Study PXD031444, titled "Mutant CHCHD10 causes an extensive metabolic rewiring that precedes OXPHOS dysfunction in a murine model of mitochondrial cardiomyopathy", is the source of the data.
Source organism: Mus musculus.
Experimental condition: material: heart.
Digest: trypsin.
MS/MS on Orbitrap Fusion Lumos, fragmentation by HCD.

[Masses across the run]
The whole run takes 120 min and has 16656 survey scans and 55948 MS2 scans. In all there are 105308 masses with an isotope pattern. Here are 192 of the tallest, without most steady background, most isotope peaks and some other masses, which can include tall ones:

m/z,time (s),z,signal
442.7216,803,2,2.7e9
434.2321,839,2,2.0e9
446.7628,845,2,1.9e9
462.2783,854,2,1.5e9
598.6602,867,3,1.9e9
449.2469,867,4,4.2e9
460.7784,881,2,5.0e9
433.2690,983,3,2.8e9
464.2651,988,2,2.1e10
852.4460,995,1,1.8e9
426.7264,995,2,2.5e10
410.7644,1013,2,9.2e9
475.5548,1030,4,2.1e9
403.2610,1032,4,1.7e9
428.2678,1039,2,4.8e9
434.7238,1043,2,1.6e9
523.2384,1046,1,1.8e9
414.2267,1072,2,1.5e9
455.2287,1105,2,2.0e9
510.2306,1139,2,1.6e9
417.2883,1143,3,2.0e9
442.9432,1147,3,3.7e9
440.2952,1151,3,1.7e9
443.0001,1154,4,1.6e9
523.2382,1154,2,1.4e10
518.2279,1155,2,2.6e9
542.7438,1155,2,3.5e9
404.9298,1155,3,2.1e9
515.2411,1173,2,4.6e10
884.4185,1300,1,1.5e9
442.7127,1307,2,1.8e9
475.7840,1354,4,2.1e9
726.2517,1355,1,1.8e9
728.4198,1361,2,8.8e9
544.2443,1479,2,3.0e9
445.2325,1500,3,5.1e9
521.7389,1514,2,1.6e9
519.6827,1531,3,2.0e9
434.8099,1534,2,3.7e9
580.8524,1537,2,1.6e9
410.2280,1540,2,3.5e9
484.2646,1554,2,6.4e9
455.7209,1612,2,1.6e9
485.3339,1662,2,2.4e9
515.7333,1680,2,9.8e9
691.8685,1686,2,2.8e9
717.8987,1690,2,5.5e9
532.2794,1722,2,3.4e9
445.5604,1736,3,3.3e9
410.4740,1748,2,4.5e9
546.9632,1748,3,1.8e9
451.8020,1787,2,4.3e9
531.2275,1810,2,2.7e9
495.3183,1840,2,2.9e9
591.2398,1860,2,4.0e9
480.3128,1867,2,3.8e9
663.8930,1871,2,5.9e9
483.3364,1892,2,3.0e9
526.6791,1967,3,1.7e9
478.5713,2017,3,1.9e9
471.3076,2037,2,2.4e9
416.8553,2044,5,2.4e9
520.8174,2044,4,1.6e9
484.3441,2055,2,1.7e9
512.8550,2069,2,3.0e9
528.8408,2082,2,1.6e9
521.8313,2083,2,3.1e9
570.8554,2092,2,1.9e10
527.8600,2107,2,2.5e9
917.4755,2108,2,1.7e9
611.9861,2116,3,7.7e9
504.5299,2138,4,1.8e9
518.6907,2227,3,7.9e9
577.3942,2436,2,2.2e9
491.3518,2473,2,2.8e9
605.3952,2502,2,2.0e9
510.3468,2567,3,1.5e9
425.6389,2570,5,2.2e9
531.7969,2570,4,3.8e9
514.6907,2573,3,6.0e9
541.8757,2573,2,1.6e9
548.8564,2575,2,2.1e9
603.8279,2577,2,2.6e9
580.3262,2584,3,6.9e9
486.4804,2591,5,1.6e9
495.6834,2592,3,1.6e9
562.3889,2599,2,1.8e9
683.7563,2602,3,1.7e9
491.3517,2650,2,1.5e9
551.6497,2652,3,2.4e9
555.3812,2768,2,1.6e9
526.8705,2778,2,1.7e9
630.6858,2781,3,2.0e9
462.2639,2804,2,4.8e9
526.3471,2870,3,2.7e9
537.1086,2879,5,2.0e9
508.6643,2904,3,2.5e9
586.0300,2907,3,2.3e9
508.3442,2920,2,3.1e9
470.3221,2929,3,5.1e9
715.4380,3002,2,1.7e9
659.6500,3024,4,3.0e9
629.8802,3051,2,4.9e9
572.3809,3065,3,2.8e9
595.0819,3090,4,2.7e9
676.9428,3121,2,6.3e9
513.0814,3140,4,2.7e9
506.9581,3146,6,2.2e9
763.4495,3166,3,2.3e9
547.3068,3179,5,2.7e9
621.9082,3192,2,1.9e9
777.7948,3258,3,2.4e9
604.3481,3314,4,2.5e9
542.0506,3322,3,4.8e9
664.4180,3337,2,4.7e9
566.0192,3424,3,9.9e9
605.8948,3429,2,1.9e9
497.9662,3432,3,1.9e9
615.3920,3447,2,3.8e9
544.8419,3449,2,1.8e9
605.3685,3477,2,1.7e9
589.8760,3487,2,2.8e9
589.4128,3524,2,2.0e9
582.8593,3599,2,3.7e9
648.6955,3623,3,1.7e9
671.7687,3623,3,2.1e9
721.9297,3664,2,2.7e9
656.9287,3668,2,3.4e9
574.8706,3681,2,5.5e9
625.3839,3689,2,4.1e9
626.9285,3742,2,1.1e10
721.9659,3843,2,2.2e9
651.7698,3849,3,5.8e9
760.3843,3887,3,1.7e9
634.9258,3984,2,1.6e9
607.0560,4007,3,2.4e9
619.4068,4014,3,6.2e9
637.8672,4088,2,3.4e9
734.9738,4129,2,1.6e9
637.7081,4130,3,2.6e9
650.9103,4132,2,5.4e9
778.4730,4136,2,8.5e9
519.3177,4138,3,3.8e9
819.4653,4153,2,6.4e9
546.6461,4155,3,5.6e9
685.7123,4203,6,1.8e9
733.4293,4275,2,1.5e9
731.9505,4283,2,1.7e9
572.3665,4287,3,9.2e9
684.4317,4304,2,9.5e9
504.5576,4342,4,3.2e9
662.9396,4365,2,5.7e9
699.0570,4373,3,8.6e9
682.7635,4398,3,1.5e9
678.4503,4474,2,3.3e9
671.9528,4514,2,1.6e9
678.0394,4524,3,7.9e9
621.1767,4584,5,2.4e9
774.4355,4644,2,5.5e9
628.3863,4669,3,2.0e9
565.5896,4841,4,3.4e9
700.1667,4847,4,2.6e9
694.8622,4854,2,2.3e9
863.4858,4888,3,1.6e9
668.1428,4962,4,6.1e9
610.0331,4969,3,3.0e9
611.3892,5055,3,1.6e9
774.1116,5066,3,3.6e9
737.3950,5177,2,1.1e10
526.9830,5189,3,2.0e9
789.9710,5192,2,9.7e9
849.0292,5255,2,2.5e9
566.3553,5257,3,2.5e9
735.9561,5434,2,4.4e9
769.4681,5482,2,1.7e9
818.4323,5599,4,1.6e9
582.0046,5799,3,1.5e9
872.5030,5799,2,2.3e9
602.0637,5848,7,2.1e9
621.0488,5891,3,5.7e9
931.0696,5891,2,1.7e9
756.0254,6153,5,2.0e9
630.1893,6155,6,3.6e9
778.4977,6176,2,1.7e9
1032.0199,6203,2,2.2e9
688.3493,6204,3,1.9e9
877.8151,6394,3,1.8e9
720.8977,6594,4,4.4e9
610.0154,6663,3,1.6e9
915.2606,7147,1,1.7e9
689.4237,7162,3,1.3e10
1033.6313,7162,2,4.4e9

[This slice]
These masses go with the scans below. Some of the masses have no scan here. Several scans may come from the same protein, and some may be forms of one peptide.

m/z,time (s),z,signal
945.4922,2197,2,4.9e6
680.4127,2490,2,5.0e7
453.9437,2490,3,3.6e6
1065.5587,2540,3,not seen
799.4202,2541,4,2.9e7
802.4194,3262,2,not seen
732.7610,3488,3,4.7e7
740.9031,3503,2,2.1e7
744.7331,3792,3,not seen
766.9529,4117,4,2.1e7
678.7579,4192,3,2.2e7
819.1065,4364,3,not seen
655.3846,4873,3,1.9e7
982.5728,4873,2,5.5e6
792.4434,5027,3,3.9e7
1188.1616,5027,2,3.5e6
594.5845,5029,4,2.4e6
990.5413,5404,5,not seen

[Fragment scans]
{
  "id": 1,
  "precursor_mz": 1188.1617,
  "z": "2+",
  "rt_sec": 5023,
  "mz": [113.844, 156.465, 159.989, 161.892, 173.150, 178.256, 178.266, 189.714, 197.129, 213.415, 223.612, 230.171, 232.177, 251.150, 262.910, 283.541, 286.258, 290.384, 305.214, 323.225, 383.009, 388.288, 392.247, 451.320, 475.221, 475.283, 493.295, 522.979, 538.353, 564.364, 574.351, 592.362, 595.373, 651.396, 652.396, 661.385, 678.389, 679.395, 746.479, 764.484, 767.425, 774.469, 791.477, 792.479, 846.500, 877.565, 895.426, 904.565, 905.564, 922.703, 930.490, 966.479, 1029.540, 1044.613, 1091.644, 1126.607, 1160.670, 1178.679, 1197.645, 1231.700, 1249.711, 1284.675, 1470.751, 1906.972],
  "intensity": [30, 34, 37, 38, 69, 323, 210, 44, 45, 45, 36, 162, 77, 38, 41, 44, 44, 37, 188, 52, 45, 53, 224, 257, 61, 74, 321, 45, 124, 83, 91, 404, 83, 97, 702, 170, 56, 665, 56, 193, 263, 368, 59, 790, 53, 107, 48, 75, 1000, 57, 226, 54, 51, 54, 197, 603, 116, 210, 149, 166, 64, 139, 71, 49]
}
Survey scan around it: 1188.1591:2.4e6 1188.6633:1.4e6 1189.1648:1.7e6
Best match: [TMTpro]-STVSLIWSAPVYDGGSK[TMTpro] - 0.99
From: Titin (Ttn, A2ASS6)
Peak annotations:
197.129: internal PV
305.214: whole tag
392.247: b1
451.320: y1
475.221: internal PVYD
475.283: b2-H2O
493.295: b2
538.353: y2
564.364: a3
574.351: b3-H2O
592.362: b3
595.373: y3
651.396: a4
652.396: y4
661.385: b4-H2O
679.395: b4
764.484: a5
767.425: y5
774.469: b5-H2O
792.479: b5
877.565: a6
905.564: b6
930.490: y6
1091.644: b7
1126.607: y8
1160.670: b8-H2O
1178.679: b8
1197.645: y9
1231.700: b9-H2O
1249.711: b9
1284.675: y10
1470.751: y11
1906.972: b16-H2O

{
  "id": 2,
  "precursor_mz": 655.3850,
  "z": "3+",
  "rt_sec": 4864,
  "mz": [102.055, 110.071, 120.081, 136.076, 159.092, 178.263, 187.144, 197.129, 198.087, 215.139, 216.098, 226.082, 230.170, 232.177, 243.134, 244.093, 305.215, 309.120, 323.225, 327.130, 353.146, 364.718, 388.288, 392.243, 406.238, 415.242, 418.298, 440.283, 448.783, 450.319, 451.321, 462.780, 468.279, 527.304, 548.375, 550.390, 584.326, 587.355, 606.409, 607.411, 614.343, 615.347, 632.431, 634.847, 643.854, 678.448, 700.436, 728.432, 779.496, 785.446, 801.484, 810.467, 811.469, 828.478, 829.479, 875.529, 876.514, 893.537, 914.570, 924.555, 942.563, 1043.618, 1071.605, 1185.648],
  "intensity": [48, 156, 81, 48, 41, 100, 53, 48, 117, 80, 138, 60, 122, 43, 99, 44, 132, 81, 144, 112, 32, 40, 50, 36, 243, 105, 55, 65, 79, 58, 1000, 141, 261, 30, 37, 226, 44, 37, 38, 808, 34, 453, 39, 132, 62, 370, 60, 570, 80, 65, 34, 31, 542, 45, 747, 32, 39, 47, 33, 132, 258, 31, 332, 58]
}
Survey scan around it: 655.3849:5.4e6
Best match: [TMTpro]-YFLTLENTAGVK[TMTpro] - 0.99
From: Titin (Ttn, A2ASS6)
Peak annotations:
102.055: Imm-E
120.081: Imm-F
136.076: Imm-Y
187.144: internal LT-CO
197.129: internal LT-H2O
198.087: internal NT-H2O
215.139: internal LT
216.098: internal NT
226.082: internal EN-H2O
243.134: internal LE
244.093: internal EN
305.215: whole tag
440.283: a1
451.321: y1
468.279: b1
550.390: y2
587.355: a2
607.411: y3
615.347: b2
678.448: y4
700.436: a3
728.432: b3
779.496: y5
801.484: a4
811.469: b4-H2O
829.479: b4
875.529: y6-H2O
876.514: y6-NH3
893.537: y6
914.570: a5
924.555: b5-H2O
942.563: b5
1043.618: a6
1071.605: b6
1185.648: b7

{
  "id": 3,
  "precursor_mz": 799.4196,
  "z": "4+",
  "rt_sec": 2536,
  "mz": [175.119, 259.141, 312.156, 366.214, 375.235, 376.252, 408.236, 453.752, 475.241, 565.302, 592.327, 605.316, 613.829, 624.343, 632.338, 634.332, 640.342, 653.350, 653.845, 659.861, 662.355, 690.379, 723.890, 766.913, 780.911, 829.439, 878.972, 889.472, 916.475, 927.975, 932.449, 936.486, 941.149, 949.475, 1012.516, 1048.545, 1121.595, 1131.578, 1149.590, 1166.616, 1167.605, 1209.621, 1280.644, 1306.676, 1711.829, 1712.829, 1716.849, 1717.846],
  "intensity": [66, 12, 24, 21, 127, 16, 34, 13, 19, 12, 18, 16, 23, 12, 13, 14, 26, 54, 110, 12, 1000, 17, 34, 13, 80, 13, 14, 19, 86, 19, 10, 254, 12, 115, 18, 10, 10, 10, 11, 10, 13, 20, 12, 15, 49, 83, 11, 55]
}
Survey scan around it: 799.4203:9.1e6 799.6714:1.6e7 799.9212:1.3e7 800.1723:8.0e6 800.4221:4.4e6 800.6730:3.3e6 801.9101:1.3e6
Best match: [TMTpro]-ASEASRPIMAQNPVDPPGRPEVTDVTR - 0.99
From: Titin (Ttn, A2ASS6)
Peak annotations:
175.119: y1
259.141: y2-NH3
312.156: internal PVD
375.235: y3
376.252: b1
408.236: internal PPGR
453.752: b6++
565.302: y10++
592.327: b3
605.316: y11-NH3++
613.829: y11++
624.343: b9++
634.332: internal PPGRPE
653.350: y12-H2O++
653.845: y12-NH3++
659.861: b10++
662.355: y12++
690.379: y6
723.890: b11++
780.911: b12++
829.439: b13++
878.972: b14++
889.472: b6-NH3
916.475: y8
927.975: b15-NH3++
936.486: b15++
1131.578: b19-NH3++
1209.621: y11-NH3
1306.676: y12-NH3

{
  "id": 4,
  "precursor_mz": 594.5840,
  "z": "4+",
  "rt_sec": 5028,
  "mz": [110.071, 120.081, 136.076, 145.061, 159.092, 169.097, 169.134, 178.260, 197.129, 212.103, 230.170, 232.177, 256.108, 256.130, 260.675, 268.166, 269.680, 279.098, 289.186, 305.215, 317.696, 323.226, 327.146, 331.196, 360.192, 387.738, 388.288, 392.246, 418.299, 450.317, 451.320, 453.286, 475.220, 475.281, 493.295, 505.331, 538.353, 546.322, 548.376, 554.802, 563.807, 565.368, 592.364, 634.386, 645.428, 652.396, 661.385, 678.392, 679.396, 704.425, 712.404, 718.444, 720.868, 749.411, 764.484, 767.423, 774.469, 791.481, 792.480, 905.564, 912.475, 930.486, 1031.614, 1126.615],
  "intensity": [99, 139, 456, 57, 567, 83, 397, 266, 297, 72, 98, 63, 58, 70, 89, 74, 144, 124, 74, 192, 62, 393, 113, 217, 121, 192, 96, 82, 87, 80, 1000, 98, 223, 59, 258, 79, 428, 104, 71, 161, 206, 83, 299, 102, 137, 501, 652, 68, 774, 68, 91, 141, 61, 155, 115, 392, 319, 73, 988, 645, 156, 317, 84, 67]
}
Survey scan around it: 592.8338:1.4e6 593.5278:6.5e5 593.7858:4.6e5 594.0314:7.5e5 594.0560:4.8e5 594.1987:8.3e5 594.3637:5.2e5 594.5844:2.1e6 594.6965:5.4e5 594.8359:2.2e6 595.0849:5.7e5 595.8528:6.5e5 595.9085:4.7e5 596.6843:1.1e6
The same neutral mass as scan 1, at another charge and at about the same time. Shared peaks include scan 1's b5, b6, y1, y2, y4, y5, y6 and y8.
Best match: [TMTpro]-STVSLIWSAPVYDGGSK[TMTpro] - 0.99
From: Titin (Ttn, A2ASS6)
Peak annotations:
136.076: Imm-Y
145.061: internal GS
159.092: Imm-W
169.097: internal AP
169.134: internal PV-CO
197.129: internal PV
256.130: internal SAP
260.675: y2-H2O++
268.166: internal APV
269.680: y2++
279.098: internal YD
289.186: y3-H2O++
305.215: whole tag
317.696: y4-H2O++
360.192: internal PVY
392.246: b1
451.320: y1
475.220: internal PVYD
475.281: b2-H2O
493.295: b2
538.353: y2
554.802: y8-H2O++
563.807: y8++
592.364: b3
634.386: y4-H2O
652.396: y4
661.385: b4-H2O
679.396: b4
749.411: y5-H2O
764.484: a5
767.423: y5
774.469: b5-H2O
792.480: b5
905.564: b6
912.475: y6-H2O
930.486: y6
1126.615: y8

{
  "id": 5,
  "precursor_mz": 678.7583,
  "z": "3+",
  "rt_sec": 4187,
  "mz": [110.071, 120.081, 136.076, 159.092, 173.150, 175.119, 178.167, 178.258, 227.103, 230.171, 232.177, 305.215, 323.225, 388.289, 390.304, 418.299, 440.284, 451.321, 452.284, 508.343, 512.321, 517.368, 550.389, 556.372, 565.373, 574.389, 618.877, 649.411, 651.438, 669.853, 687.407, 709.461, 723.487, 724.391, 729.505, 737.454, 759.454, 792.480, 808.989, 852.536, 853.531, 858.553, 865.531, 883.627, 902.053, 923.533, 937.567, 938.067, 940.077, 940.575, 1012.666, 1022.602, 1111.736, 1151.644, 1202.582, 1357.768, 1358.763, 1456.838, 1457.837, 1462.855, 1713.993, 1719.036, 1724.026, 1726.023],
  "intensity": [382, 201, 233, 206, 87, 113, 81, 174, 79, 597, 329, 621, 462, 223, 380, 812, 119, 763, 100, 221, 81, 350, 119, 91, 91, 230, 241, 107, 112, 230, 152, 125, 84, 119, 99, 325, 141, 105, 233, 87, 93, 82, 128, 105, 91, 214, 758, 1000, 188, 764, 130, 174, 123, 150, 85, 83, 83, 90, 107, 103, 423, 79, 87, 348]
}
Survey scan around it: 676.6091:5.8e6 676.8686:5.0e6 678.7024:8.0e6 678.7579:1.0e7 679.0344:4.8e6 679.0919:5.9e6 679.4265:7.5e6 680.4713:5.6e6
Best match: [TMTpro]-IVGYWVEK[TMTpro]K[TMTpro] - 0.99
From: Titin (Ttn, A2ASS6)
Peak annotations:
136.076: Imm-Y
159.092: Imm-W
305.215: whole tag
390.304: a1
418.299: b1
451.321: y1
517.368: b2
556.372: y4++
574.389: b3
649.411: y5++
709.461: a4
737.454: b4
759.454: y7++
792.480: b8++
808.989: y8++
883.627: y2
923.533: b5
1012.666: y3
1022.602: b6
1111.736: y4
1151.644: b7

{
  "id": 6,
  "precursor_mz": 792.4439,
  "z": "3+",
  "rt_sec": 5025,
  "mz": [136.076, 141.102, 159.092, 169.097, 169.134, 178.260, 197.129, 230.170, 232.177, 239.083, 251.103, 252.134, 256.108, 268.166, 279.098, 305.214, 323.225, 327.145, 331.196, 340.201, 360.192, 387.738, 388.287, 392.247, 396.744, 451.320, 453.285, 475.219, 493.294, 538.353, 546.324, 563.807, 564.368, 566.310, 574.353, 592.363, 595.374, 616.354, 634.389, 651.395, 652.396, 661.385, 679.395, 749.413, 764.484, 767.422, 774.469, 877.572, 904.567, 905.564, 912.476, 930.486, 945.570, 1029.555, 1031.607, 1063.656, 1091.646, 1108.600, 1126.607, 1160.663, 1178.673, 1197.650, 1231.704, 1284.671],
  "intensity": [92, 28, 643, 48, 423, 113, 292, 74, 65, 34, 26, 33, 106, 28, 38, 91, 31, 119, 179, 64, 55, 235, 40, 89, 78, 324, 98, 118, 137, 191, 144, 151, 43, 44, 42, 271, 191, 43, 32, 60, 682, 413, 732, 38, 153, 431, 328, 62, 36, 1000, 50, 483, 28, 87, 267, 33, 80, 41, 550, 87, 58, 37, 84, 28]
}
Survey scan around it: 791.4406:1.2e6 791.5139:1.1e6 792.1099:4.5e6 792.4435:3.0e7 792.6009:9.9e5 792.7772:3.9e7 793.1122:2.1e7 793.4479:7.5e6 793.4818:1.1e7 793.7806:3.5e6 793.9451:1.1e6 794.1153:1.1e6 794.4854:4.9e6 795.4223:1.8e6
The same neutral mass as scan 1, at another charge and at about the same time. Shared peaks include that scan's y2, y3, y4, y5, y6, y8, y9 and y10.
Best match: [TMTpro]-STVSLIWSAPVYDGGSK[TMTpro] - 0.99
From: Titin (Ttn, A2ASS6)
Peak annotations:
136.076: Imm-Y
141.102: internal AP-CO
159.092: Imm-W
169.097: internal AP
169.134: internal PV-CO
197.129: internal PV
251.103: internal YD-CO
268.166: internal APV
279.098: internal YD
305.214: whole tag
360.192: internal PVY
392.247: b1
451.320: y1
475.219: internal PVYD
493.294: b2
538.353: y2
563.807: y8++
564.368: a3
574.353: b3-H2O
592.363: b3
595.374: y3
634.389: y4-H2O
652.396: y4
661.385: b4-H2O
679.395: b4
749.413: y5-H2O
767.422: y5
774.469: b5-H2O
877.572: a6
905.564: b6
912.476: y6-H2O
930.486: y6
1029.555: y7
1091.646: b7
1108.600: y8-H2O
1126.607: y8
1160.663: b8-H2O
1178.673: b8
1197.650: y9
1231.704: b9-H2O
1284.671: y10

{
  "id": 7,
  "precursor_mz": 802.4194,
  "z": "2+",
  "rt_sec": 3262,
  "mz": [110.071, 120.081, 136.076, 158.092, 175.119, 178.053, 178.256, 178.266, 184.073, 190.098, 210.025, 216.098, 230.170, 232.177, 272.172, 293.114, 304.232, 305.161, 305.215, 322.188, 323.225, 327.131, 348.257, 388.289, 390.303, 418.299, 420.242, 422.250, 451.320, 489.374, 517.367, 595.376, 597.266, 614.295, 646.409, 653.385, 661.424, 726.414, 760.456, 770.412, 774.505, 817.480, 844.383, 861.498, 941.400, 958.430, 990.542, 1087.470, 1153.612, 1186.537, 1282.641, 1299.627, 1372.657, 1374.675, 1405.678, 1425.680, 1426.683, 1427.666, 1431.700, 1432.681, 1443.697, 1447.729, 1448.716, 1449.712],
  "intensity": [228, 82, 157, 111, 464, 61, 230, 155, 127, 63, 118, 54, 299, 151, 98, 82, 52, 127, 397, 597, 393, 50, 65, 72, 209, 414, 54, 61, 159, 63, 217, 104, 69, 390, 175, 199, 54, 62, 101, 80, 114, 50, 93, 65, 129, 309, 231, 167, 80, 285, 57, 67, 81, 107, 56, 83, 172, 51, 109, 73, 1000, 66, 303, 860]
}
Best match: [TMTpro]-LVENTEYEFR - 0.99
From: Titin (Ttn, A2ASS6)
Peak annotations:
120.081: Imm-F
136.076: Imm-Y
158.092: y1-NH3
175.119: y1
216.098: internal NT
293.114: internal EY
305.161: y2-NH3
305.215: whole tag
322.188: y2
390.303: a1
418.299: b1
489.374: a2
517.367: b2
597.266: y4-NH3
614.295: y4
646.409: b3
760.456: b4
844.383: y6
861.498: b5
941.400: y7-NH3
958.430: y7
990.542: b6
1087.470: y8
1153.612: b7
1186.537: y9
1282.641: b8

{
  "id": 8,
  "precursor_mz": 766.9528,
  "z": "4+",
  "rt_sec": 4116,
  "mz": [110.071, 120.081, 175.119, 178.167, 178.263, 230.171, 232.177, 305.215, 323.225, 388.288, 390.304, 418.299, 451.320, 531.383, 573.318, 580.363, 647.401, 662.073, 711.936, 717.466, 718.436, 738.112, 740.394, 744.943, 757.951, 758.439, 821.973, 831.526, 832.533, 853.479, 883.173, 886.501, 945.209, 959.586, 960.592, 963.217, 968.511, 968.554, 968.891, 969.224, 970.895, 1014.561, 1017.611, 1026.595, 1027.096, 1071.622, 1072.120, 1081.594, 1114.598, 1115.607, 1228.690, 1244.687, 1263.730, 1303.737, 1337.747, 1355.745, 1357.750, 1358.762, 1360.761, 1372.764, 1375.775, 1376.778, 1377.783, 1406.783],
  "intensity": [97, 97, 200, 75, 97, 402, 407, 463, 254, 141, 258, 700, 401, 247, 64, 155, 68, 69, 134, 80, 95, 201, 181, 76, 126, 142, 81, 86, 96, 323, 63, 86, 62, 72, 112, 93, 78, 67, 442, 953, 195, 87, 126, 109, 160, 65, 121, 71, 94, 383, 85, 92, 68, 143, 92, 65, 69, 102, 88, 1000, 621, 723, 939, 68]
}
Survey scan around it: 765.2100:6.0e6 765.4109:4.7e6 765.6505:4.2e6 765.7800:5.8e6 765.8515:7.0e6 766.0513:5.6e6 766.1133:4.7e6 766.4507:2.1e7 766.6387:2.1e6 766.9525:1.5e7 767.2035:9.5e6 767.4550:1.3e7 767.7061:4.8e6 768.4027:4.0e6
Best match: [TMTpro]-IIWTK[TMTpro]GDK[TMTpro]ELDLC[Carbamidomethyl]EK[TMTpro] - 0.99
From: Titin (Ttn, A2ASS6)
Peak annotations:
305.215: whole tag
390.304: a1
418.299: b1
451.320: y1
531.383: b2
580.363: y2
662.073: b9+++
711.936: b7++
717.466: b3
738.112: b11+++
740.394: y3
821.973: y8++
853.479: y4
883.173: y14+++
968.511: y5
1081.594: y6

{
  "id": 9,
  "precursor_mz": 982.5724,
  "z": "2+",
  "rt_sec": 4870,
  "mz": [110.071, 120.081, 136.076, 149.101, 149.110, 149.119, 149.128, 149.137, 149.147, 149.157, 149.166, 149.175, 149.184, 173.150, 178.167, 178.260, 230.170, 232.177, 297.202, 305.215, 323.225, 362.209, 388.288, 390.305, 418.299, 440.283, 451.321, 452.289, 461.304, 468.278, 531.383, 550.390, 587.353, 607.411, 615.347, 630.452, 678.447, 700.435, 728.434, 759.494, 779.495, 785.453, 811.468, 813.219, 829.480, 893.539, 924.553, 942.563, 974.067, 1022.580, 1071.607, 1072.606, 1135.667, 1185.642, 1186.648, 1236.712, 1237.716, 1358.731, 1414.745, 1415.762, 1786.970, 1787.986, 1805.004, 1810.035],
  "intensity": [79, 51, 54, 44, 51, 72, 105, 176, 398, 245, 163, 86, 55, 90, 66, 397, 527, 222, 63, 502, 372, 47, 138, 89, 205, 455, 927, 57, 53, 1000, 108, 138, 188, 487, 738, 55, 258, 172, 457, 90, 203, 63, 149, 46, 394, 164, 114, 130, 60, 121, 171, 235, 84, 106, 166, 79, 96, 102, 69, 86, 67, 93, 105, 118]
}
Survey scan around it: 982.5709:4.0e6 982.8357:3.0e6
Same neutral mass as scan 2, at another charge and at about the same time. Recurring here: that scan's b6, b7, y1, y2, y3, y4, y5 and y6.
Best match: [TMTpro]-YFLTLENTAGVK[TMTpro] - 0.99
From: Titin (Ttn, A2ASS6)
Peak annotations:
120.081: Imm-F
136.076: Imm-Y
305.215: whole tag
362.209: internal FLT
440.283: a1
451.321: y1
468.278: b1
550.390: y2
587.353: a2
607.411: y3
615.347: b2
678.447: y4
700.435: a3
728.434: b3
779.495: y5
811.468: b4-H2O
829.480: b4
893.539: y6
924.553: b5-H2O
942.563: b5
974.067: precursor-NH3++
1022.580: y7
1071.607: b6
1135.667: y8
1185.642: b7
1236.712: y9
1237.716: y9 M+1
1414.745: b10

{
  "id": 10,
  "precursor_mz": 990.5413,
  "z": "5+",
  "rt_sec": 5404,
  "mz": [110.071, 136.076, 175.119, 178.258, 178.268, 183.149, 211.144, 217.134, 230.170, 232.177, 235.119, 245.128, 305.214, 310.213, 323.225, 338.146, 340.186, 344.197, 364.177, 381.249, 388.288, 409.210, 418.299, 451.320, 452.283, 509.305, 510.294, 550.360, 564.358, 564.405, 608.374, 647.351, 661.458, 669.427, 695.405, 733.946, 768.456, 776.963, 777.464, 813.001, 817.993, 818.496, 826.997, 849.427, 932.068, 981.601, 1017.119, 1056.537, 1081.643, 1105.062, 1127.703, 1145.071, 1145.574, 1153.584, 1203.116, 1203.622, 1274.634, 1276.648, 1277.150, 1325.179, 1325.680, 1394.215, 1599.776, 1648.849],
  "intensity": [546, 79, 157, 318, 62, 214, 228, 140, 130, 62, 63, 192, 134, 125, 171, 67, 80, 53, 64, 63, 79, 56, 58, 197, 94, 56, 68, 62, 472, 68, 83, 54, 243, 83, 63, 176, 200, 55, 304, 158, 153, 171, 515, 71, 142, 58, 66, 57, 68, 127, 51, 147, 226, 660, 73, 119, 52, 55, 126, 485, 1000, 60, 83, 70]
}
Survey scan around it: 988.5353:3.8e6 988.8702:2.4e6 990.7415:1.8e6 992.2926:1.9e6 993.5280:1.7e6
Best match: [TMTpro]-FGVSK[TMTpro]PLESVPIVAEHPFVPPSAPTRPEVYYVSANAMSIR via the M+1 peak - 0.99
From: Titin (Ttn, A2ASS6)
Peak annotations:
110.071: Imm-H
136.076: Imm-Y
175.119: y1
183.149: internal PL-CO
211.144: internal PL
235.119: internal HP
245.128: y4-NH3++
305.214: whole tag
310.213: internal VPI
338.146: internal AEH
340.186: internal PLE
344.197: internal PFV
381.249: internal PIVA
452.283: b1
509.305: b2
510.294: internal PIVAE
564.358: b5++
608.374: b3
647.351: internal PIVAEH
669.427: b7++
695.405: b4
733.946: b8++
768.456: b9-H2O++
777.464: b9++
817.993: b10-H2O++
818.496: b10-H2O++ M+1
826.997: b10++
849.427: y8
932.068: b12++
981.601: b13++
1017.119: b14++
1056.537: y19++
1081.643: b15++
1105.062: y20++
1127.703: b5
1145.071: y21-NH3++
1145.574: y21-NH3++ M+1
1153.584: y21++
1203.116: y22++
1203.622: y22++ M+1
1274.634: y11
1276.648: y23++
1277.150: y23++ M+1
1325.179: y24++
1325.680: y24++ M+1
1599.776: y14

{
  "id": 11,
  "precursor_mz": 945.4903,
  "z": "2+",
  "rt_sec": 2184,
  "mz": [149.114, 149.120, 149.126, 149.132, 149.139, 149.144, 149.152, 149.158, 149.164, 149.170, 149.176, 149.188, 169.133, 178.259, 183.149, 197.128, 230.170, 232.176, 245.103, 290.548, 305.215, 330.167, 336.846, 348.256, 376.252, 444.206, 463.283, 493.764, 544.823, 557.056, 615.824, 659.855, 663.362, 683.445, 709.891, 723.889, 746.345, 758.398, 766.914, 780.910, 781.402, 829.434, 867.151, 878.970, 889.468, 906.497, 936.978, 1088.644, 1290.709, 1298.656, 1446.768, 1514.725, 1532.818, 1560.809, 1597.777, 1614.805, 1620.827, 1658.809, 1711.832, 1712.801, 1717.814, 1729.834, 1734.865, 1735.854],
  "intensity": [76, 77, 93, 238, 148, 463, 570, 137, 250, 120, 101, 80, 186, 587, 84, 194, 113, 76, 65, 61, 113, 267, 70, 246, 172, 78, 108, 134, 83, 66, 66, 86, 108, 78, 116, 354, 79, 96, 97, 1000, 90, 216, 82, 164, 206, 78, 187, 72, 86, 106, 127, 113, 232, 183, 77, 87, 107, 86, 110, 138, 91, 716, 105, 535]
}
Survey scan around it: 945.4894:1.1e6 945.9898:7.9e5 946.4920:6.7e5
Compared with scan 3, the neutral mass is about 1304.68 Da lighter. Shared peaks include that scan's b1, b10++, b11++, b12++, b13++ and b14++.
Best match: [TMTpro]-ASEASRPIMAQNPVD - 0.99
From: Titin (Ttn, A2ASS6)
Peak annotations:
305.215: whole tag
330.167: y3
348.256: a1
376.252: b1
444.206: y4
463.283: b2
493.764: b7-NH3++
615.824: b9-NH3++
659.855: b10++
663.362: b4
723.889: b11++
780.910: b12++
829.434: b13++
878.970: b14++
889.468: b6-NH3
906.497: b6
936.978: precursor-NH3++
1298.656: y12
1446.768: b11
1514.725: y14
1532.818: a12
1560.809: b12

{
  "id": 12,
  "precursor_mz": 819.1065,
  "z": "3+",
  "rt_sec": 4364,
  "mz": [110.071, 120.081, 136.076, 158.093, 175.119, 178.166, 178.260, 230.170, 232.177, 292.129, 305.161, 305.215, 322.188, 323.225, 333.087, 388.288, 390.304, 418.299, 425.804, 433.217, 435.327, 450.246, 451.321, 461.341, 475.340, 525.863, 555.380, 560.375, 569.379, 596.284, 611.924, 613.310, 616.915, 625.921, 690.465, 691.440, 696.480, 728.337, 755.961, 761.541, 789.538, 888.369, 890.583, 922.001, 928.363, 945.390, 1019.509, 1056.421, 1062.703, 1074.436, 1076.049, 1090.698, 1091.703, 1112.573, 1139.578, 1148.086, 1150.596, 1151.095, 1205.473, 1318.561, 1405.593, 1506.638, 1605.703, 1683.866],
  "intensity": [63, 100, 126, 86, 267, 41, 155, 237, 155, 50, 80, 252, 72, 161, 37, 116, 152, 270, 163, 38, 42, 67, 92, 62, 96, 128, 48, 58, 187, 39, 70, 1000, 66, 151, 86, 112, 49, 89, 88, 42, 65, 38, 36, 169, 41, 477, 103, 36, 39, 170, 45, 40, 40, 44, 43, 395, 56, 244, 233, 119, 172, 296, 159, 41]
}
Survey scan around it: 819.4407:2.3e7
Best match: [TMTpro]-LK[TMTpro]VTSLMEGC[Carbamidomethyl]DYQFR - 0.99
From: Titin (Ttn, A2ASS6)
Peak annotations:
120.081: Imm-F
136.076: Imm-Y
158.093: y1-NH3
175.119: y1
292.129: internal YQ
305.161: y2-NH3
305.215: whole tag
322.188: y2
333.087: internal GC[Carbamidomethyl]D
390.304: a1
418.299: b1
425.804: b2++
433.217: y3-NH3
450.246: y3
475.340: b3++
525.863: b4++
560.375: b5-H2O++
569.379: b5++
596.284: y4-NH3
613.310: y4
616.915: b6-H2O++
625.921: b6++
691.440: b7++
728.337: y5
755.961: b8++
888.369: y6
922.001: b11++
928.363: y7-NH3
945.390: y7
1019.509: y14++
1056.421: y8-H2O
1074.436: y8
1205.473: y9
1318.561: y10
1405.593: y11
1506.638: y12
1605.703: y13

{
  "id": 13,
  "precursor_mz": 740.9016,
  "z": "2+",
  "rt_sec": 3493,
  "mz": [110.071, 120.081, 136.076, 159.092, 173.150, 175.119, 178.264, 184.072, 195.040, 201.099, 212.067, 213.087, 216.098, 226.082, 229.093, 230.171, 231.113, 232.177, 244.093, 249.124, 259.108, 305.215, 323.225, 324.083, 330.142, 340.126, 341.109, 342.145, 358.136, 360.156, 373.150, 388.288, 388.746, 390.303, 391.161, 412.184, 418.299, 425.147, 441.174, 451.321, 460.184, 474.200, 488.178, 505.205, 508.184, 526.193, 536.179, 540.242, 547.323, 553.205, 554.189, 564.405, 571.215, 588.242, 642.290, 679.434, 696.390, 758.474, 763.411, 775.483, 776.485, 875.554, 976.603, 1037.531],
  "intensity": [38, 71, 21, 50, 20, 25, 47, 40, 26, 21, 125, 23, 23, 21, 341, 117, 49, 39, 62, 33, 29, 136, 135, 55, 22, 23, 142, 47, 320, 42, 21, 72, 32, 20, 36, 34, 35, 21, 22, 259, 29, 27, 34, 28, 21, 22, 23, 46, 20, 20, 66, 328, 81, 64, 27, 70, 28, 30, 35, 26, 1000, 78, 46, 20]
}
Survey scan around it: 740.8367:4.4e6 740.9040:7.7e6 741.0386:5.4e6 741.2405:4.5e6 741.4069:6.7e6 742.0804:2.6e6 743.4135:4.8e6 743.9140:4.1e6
Best match: NNEFTVPDLK[TMTpro] - 0.99
From: Titin (Ttn, A2ASS6)
Peak annotations:
120.081: Imm-F
201.099: a2
212.067: b2-NH3
213.087: internal PD
216.098: internal NE-CO
226.082: internal NE-H2O
229.093: b2
231.113: internal FT-H2O
244.093: internal NE
249.124: internal FT
305.215: whole tag
330.142: a3
340.126: b3-H2O
341.109: b3-NH3
358.136: b3
373.150: internal NEF-H2O
391.161: internal NEF
451.321: y1
488.178: b4-NH3
505.205: b4
564.405: y2
588.242: b5-H2O
679.434: y3
758.474: y4-H2O
776.485: y4
875.554: y5
976.603: y6

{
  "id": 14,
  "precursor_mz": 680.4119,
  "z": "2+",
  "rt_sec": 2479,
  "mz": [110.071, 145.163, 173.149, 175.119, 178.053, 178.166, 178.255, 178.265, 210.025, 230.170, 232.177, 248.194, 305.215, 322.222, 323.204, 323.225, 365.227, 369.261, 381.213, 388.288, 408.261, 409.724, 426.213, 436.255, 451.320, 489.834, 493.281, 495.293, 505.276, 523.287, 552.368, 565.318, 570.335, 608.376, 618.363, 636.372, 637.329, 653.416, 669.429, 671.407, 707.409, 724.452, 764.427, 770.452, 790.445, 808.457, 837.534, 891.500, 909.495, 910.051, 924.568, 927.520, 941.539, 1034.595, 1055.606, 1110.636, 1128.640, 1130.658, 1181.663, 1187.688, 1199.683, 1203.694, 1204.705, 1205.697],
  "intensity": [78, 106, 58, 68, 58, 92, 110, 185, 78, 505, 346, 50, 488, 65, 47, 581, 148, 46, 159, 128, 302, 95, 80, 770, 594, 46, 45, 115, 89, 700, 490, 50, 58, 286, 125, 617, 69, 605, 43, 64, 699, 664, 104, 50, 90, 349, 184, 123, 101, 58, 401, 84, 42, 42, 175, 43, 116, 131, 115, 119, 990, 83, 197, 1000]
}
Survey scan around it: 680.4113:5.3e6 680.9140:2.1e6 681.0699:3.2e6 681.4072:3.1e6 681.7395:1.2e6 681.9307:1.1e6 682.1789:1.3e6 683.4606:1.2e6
Best match: [TMTpro]-MSIATTK[TMTpro] - 0.99
From: Titin (Ttn, A2ASS6)
Peak annotations:
305.215: whole tag
408.261: a1
436.255: b1
451.320: y1
495.293: a2
505.276: b2-H2O
523.287: b2
552.368: y2
608.376: a3
618.363: b3-H2O
636.372: b3
653.416: y3
671.407: precursor-H2O++
707.409: b4
724.452: y4
790.445: b5-H2O
808.457: b5
837.534: y5
891.500: b6-H2O
909.495: b6
924.568: y6

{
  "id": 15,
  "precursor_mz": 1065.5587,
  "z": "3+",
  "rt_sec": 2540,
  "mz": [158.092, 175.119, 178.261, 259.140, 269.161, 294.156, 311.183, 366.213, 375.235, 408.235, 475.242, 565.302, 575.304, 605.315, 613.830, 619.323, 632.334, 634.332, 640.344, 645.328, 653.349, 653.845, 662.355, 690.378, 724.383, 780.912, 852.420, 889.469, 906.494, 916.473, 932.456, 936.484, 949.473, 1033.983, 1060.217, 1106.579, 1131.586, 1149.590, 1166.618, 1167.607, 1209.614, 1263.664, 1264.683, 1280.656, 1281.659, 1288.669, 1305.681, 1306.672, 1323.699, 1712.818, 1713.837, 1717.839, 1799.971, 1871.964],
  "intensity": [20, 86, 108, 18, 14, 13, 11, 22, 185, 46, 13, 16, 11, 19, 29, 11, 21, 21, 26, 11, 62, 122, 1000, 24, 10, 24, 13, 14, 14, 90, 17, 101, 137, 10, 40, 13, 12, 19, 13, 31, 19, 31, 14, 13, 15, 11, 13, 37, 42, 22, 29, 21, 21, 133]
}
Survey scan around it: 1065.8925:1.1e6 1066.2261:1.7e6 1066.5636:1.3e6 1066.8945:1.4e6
The same neutral mass as scan 3, at another charge and at about the same time. The peaks in common include that scan's b15++, y1, y3, y6, y8, y10++, y11++ and y12++.
Best match: [TMTpro]-ASEASRPIMAQNPVDPPGRPEVTDVTR - 0.90
From: Titin (Ttn, A2ASS6)
Peak annotations:
158.092: y1-NH3
175.119: y1
259.140: y2-NH3
311.183: internal PGR
375.235: y3
408.235: internal PPGR
565.302: y10++
605.315: y11-NH3++
613.830: y11++
634.332: internal PPGRPE
653.349: y12-H2O++
653.845: y12-NH3++
662.355: y12++
690.378: y6
780.912: b12++
889.469: b6-NH3
906.494: b6
916.473: y8
936.484: b15++
1131.586: b19-NH3++
1209.614: y11-NH3
1305.681: y12-H2O
1306.672: y12-NH3
1323.699: y12
1871.964: b15

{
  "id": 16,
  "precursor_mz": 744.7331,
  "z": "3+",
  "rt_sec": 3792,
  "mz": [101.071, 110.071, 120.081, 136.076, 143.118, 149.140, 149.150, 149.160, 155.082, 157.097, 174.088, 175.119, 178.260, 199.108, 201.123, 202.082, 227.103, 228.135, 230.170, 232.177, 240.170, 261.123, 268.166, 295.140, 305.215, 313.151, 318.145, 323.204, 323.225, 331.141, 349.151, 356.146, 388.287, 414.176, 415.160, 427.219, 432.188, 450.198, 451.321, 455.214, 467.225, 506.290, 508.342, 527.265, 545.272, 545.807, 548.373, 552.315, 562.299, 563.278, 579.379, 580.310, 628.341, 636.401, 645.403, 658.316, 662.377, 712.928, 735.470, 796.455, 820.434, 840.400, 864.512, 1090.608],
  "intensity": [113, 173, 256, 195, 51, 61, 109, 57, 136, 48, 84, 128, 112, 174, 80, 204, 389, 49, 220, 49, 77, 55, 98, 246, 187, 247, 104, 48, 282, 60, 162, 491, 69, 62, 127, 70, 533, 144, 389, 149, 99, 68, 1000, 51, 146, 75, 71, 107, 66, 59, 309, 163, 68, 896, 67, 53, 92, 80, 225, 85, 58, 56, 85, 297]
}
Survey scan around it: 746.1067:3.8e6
Best match: NSFTIPSQPGIPEEVGAGK[TMTpro] - 0.99
From: Titin (Ttn, A2ASS6)
Peak annotations:
101.071: Imm-Q
120.081: Imm-F
155.082: internal PG
157.097: internal VG
174.088: a2
199.108: internal PE-CO
202.082: b2
227.103: internal PE
228.135: internal VGA
268.166: internal PGI
295.140: internal PSQ-H2O
305.215: whole tag
313.151: internal PSQ
331.141: b3-H2O
349.151: b3
356.146: internal PEE
432.188: b4-H2O
450.198: b4
451.321: y1
455.214: internal PEEV
467.225: internal PSQPG
508.342: y2
545.272: b5-H2O
545.807: y8++
563.278: b5
579.379: y3
580.310: internal PSQPGI
636.401: y4
735.470: y5
864.512: y6
1090.608: y8

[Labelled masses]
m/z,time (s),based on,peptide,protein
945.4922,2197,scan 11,[TMTpro]-ASEASRPIMAQNPVD,Ttn
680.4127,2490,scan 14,[TMTpro]-MSIATTK[TMTpro],Ttn
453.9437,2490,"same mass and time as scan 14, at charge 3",[TMTpro]-MSIATTK[TMTpro],Ttn
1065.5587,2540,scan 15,[TMTpro]-ASEASRPIMAQNPVDPPGRPEVTDVTR,Ttn
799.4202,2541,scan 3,[TMTpro]-ASEASRPIMAQNPVDPPGRPEVTDVTR,Ttn
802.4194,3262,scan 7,[TMTpro]-LVENTEYEFR,Ttn
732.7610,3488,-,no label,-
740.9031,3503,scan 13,NNEFTVPDLK[TMTpro],Ttn
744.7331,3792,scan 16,NSFTIPSQPGIPEEVGAGK[TMTpro],Ttn
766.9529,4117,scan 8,[TMTpro]-IIWTK[TMTpro]GDK[TMTpro]ELDLC[Carbamidomethyl]EK[TMTpro],Ttn
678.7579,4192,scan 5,[TMTpro]-IVGYWVEK[TMTpro]K[TMTpro],Ttn
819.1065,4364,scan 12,[TMTpro]-LK[TMTpro]VTSLMEGC[Carbamidomethyl]DYQFR,Ttn
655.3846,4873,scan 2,[TMTpro]-YFLTLENTAGVK[TMTpro],Ttn
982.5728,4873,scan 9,[TMTpro]-YFLTLENTAGVK[TMTpro],Ttn
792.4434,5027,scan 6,[TMTpro]-STVSLIWSAPVYDGGSK[TMTpro],Ttn
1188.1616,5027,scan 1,[TMTpro]-STVSLIWSAPVYDGGSK[TMTpro],Ttn
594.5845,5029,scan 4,[TMTpro]-STVSLIWSAPVYDGGSK[TMTpro],Ttn
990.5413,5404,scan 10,[TMTpro]-FGVSK[TMTpro]PLESVPIVAEHPFVPPSAPTRPEVYYVSANAMSIR via the M+1 peak,Ttn

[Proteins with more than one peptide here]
- Scans 1, 2, 3, 4, 5, 6, 7, 8, 9, 10, 11, 12, 13, 14, 15 and 16: 12 peptides of Titin (Ttn, A2ASS6). These scans cover residues 30397-30406, 30483-30489, 30507-30518, 30610-30649, 30661-30669, 30715-30758, 30868-30882, 31024-31042, 31089-31103 and 31188-31197 of its 35213 residues.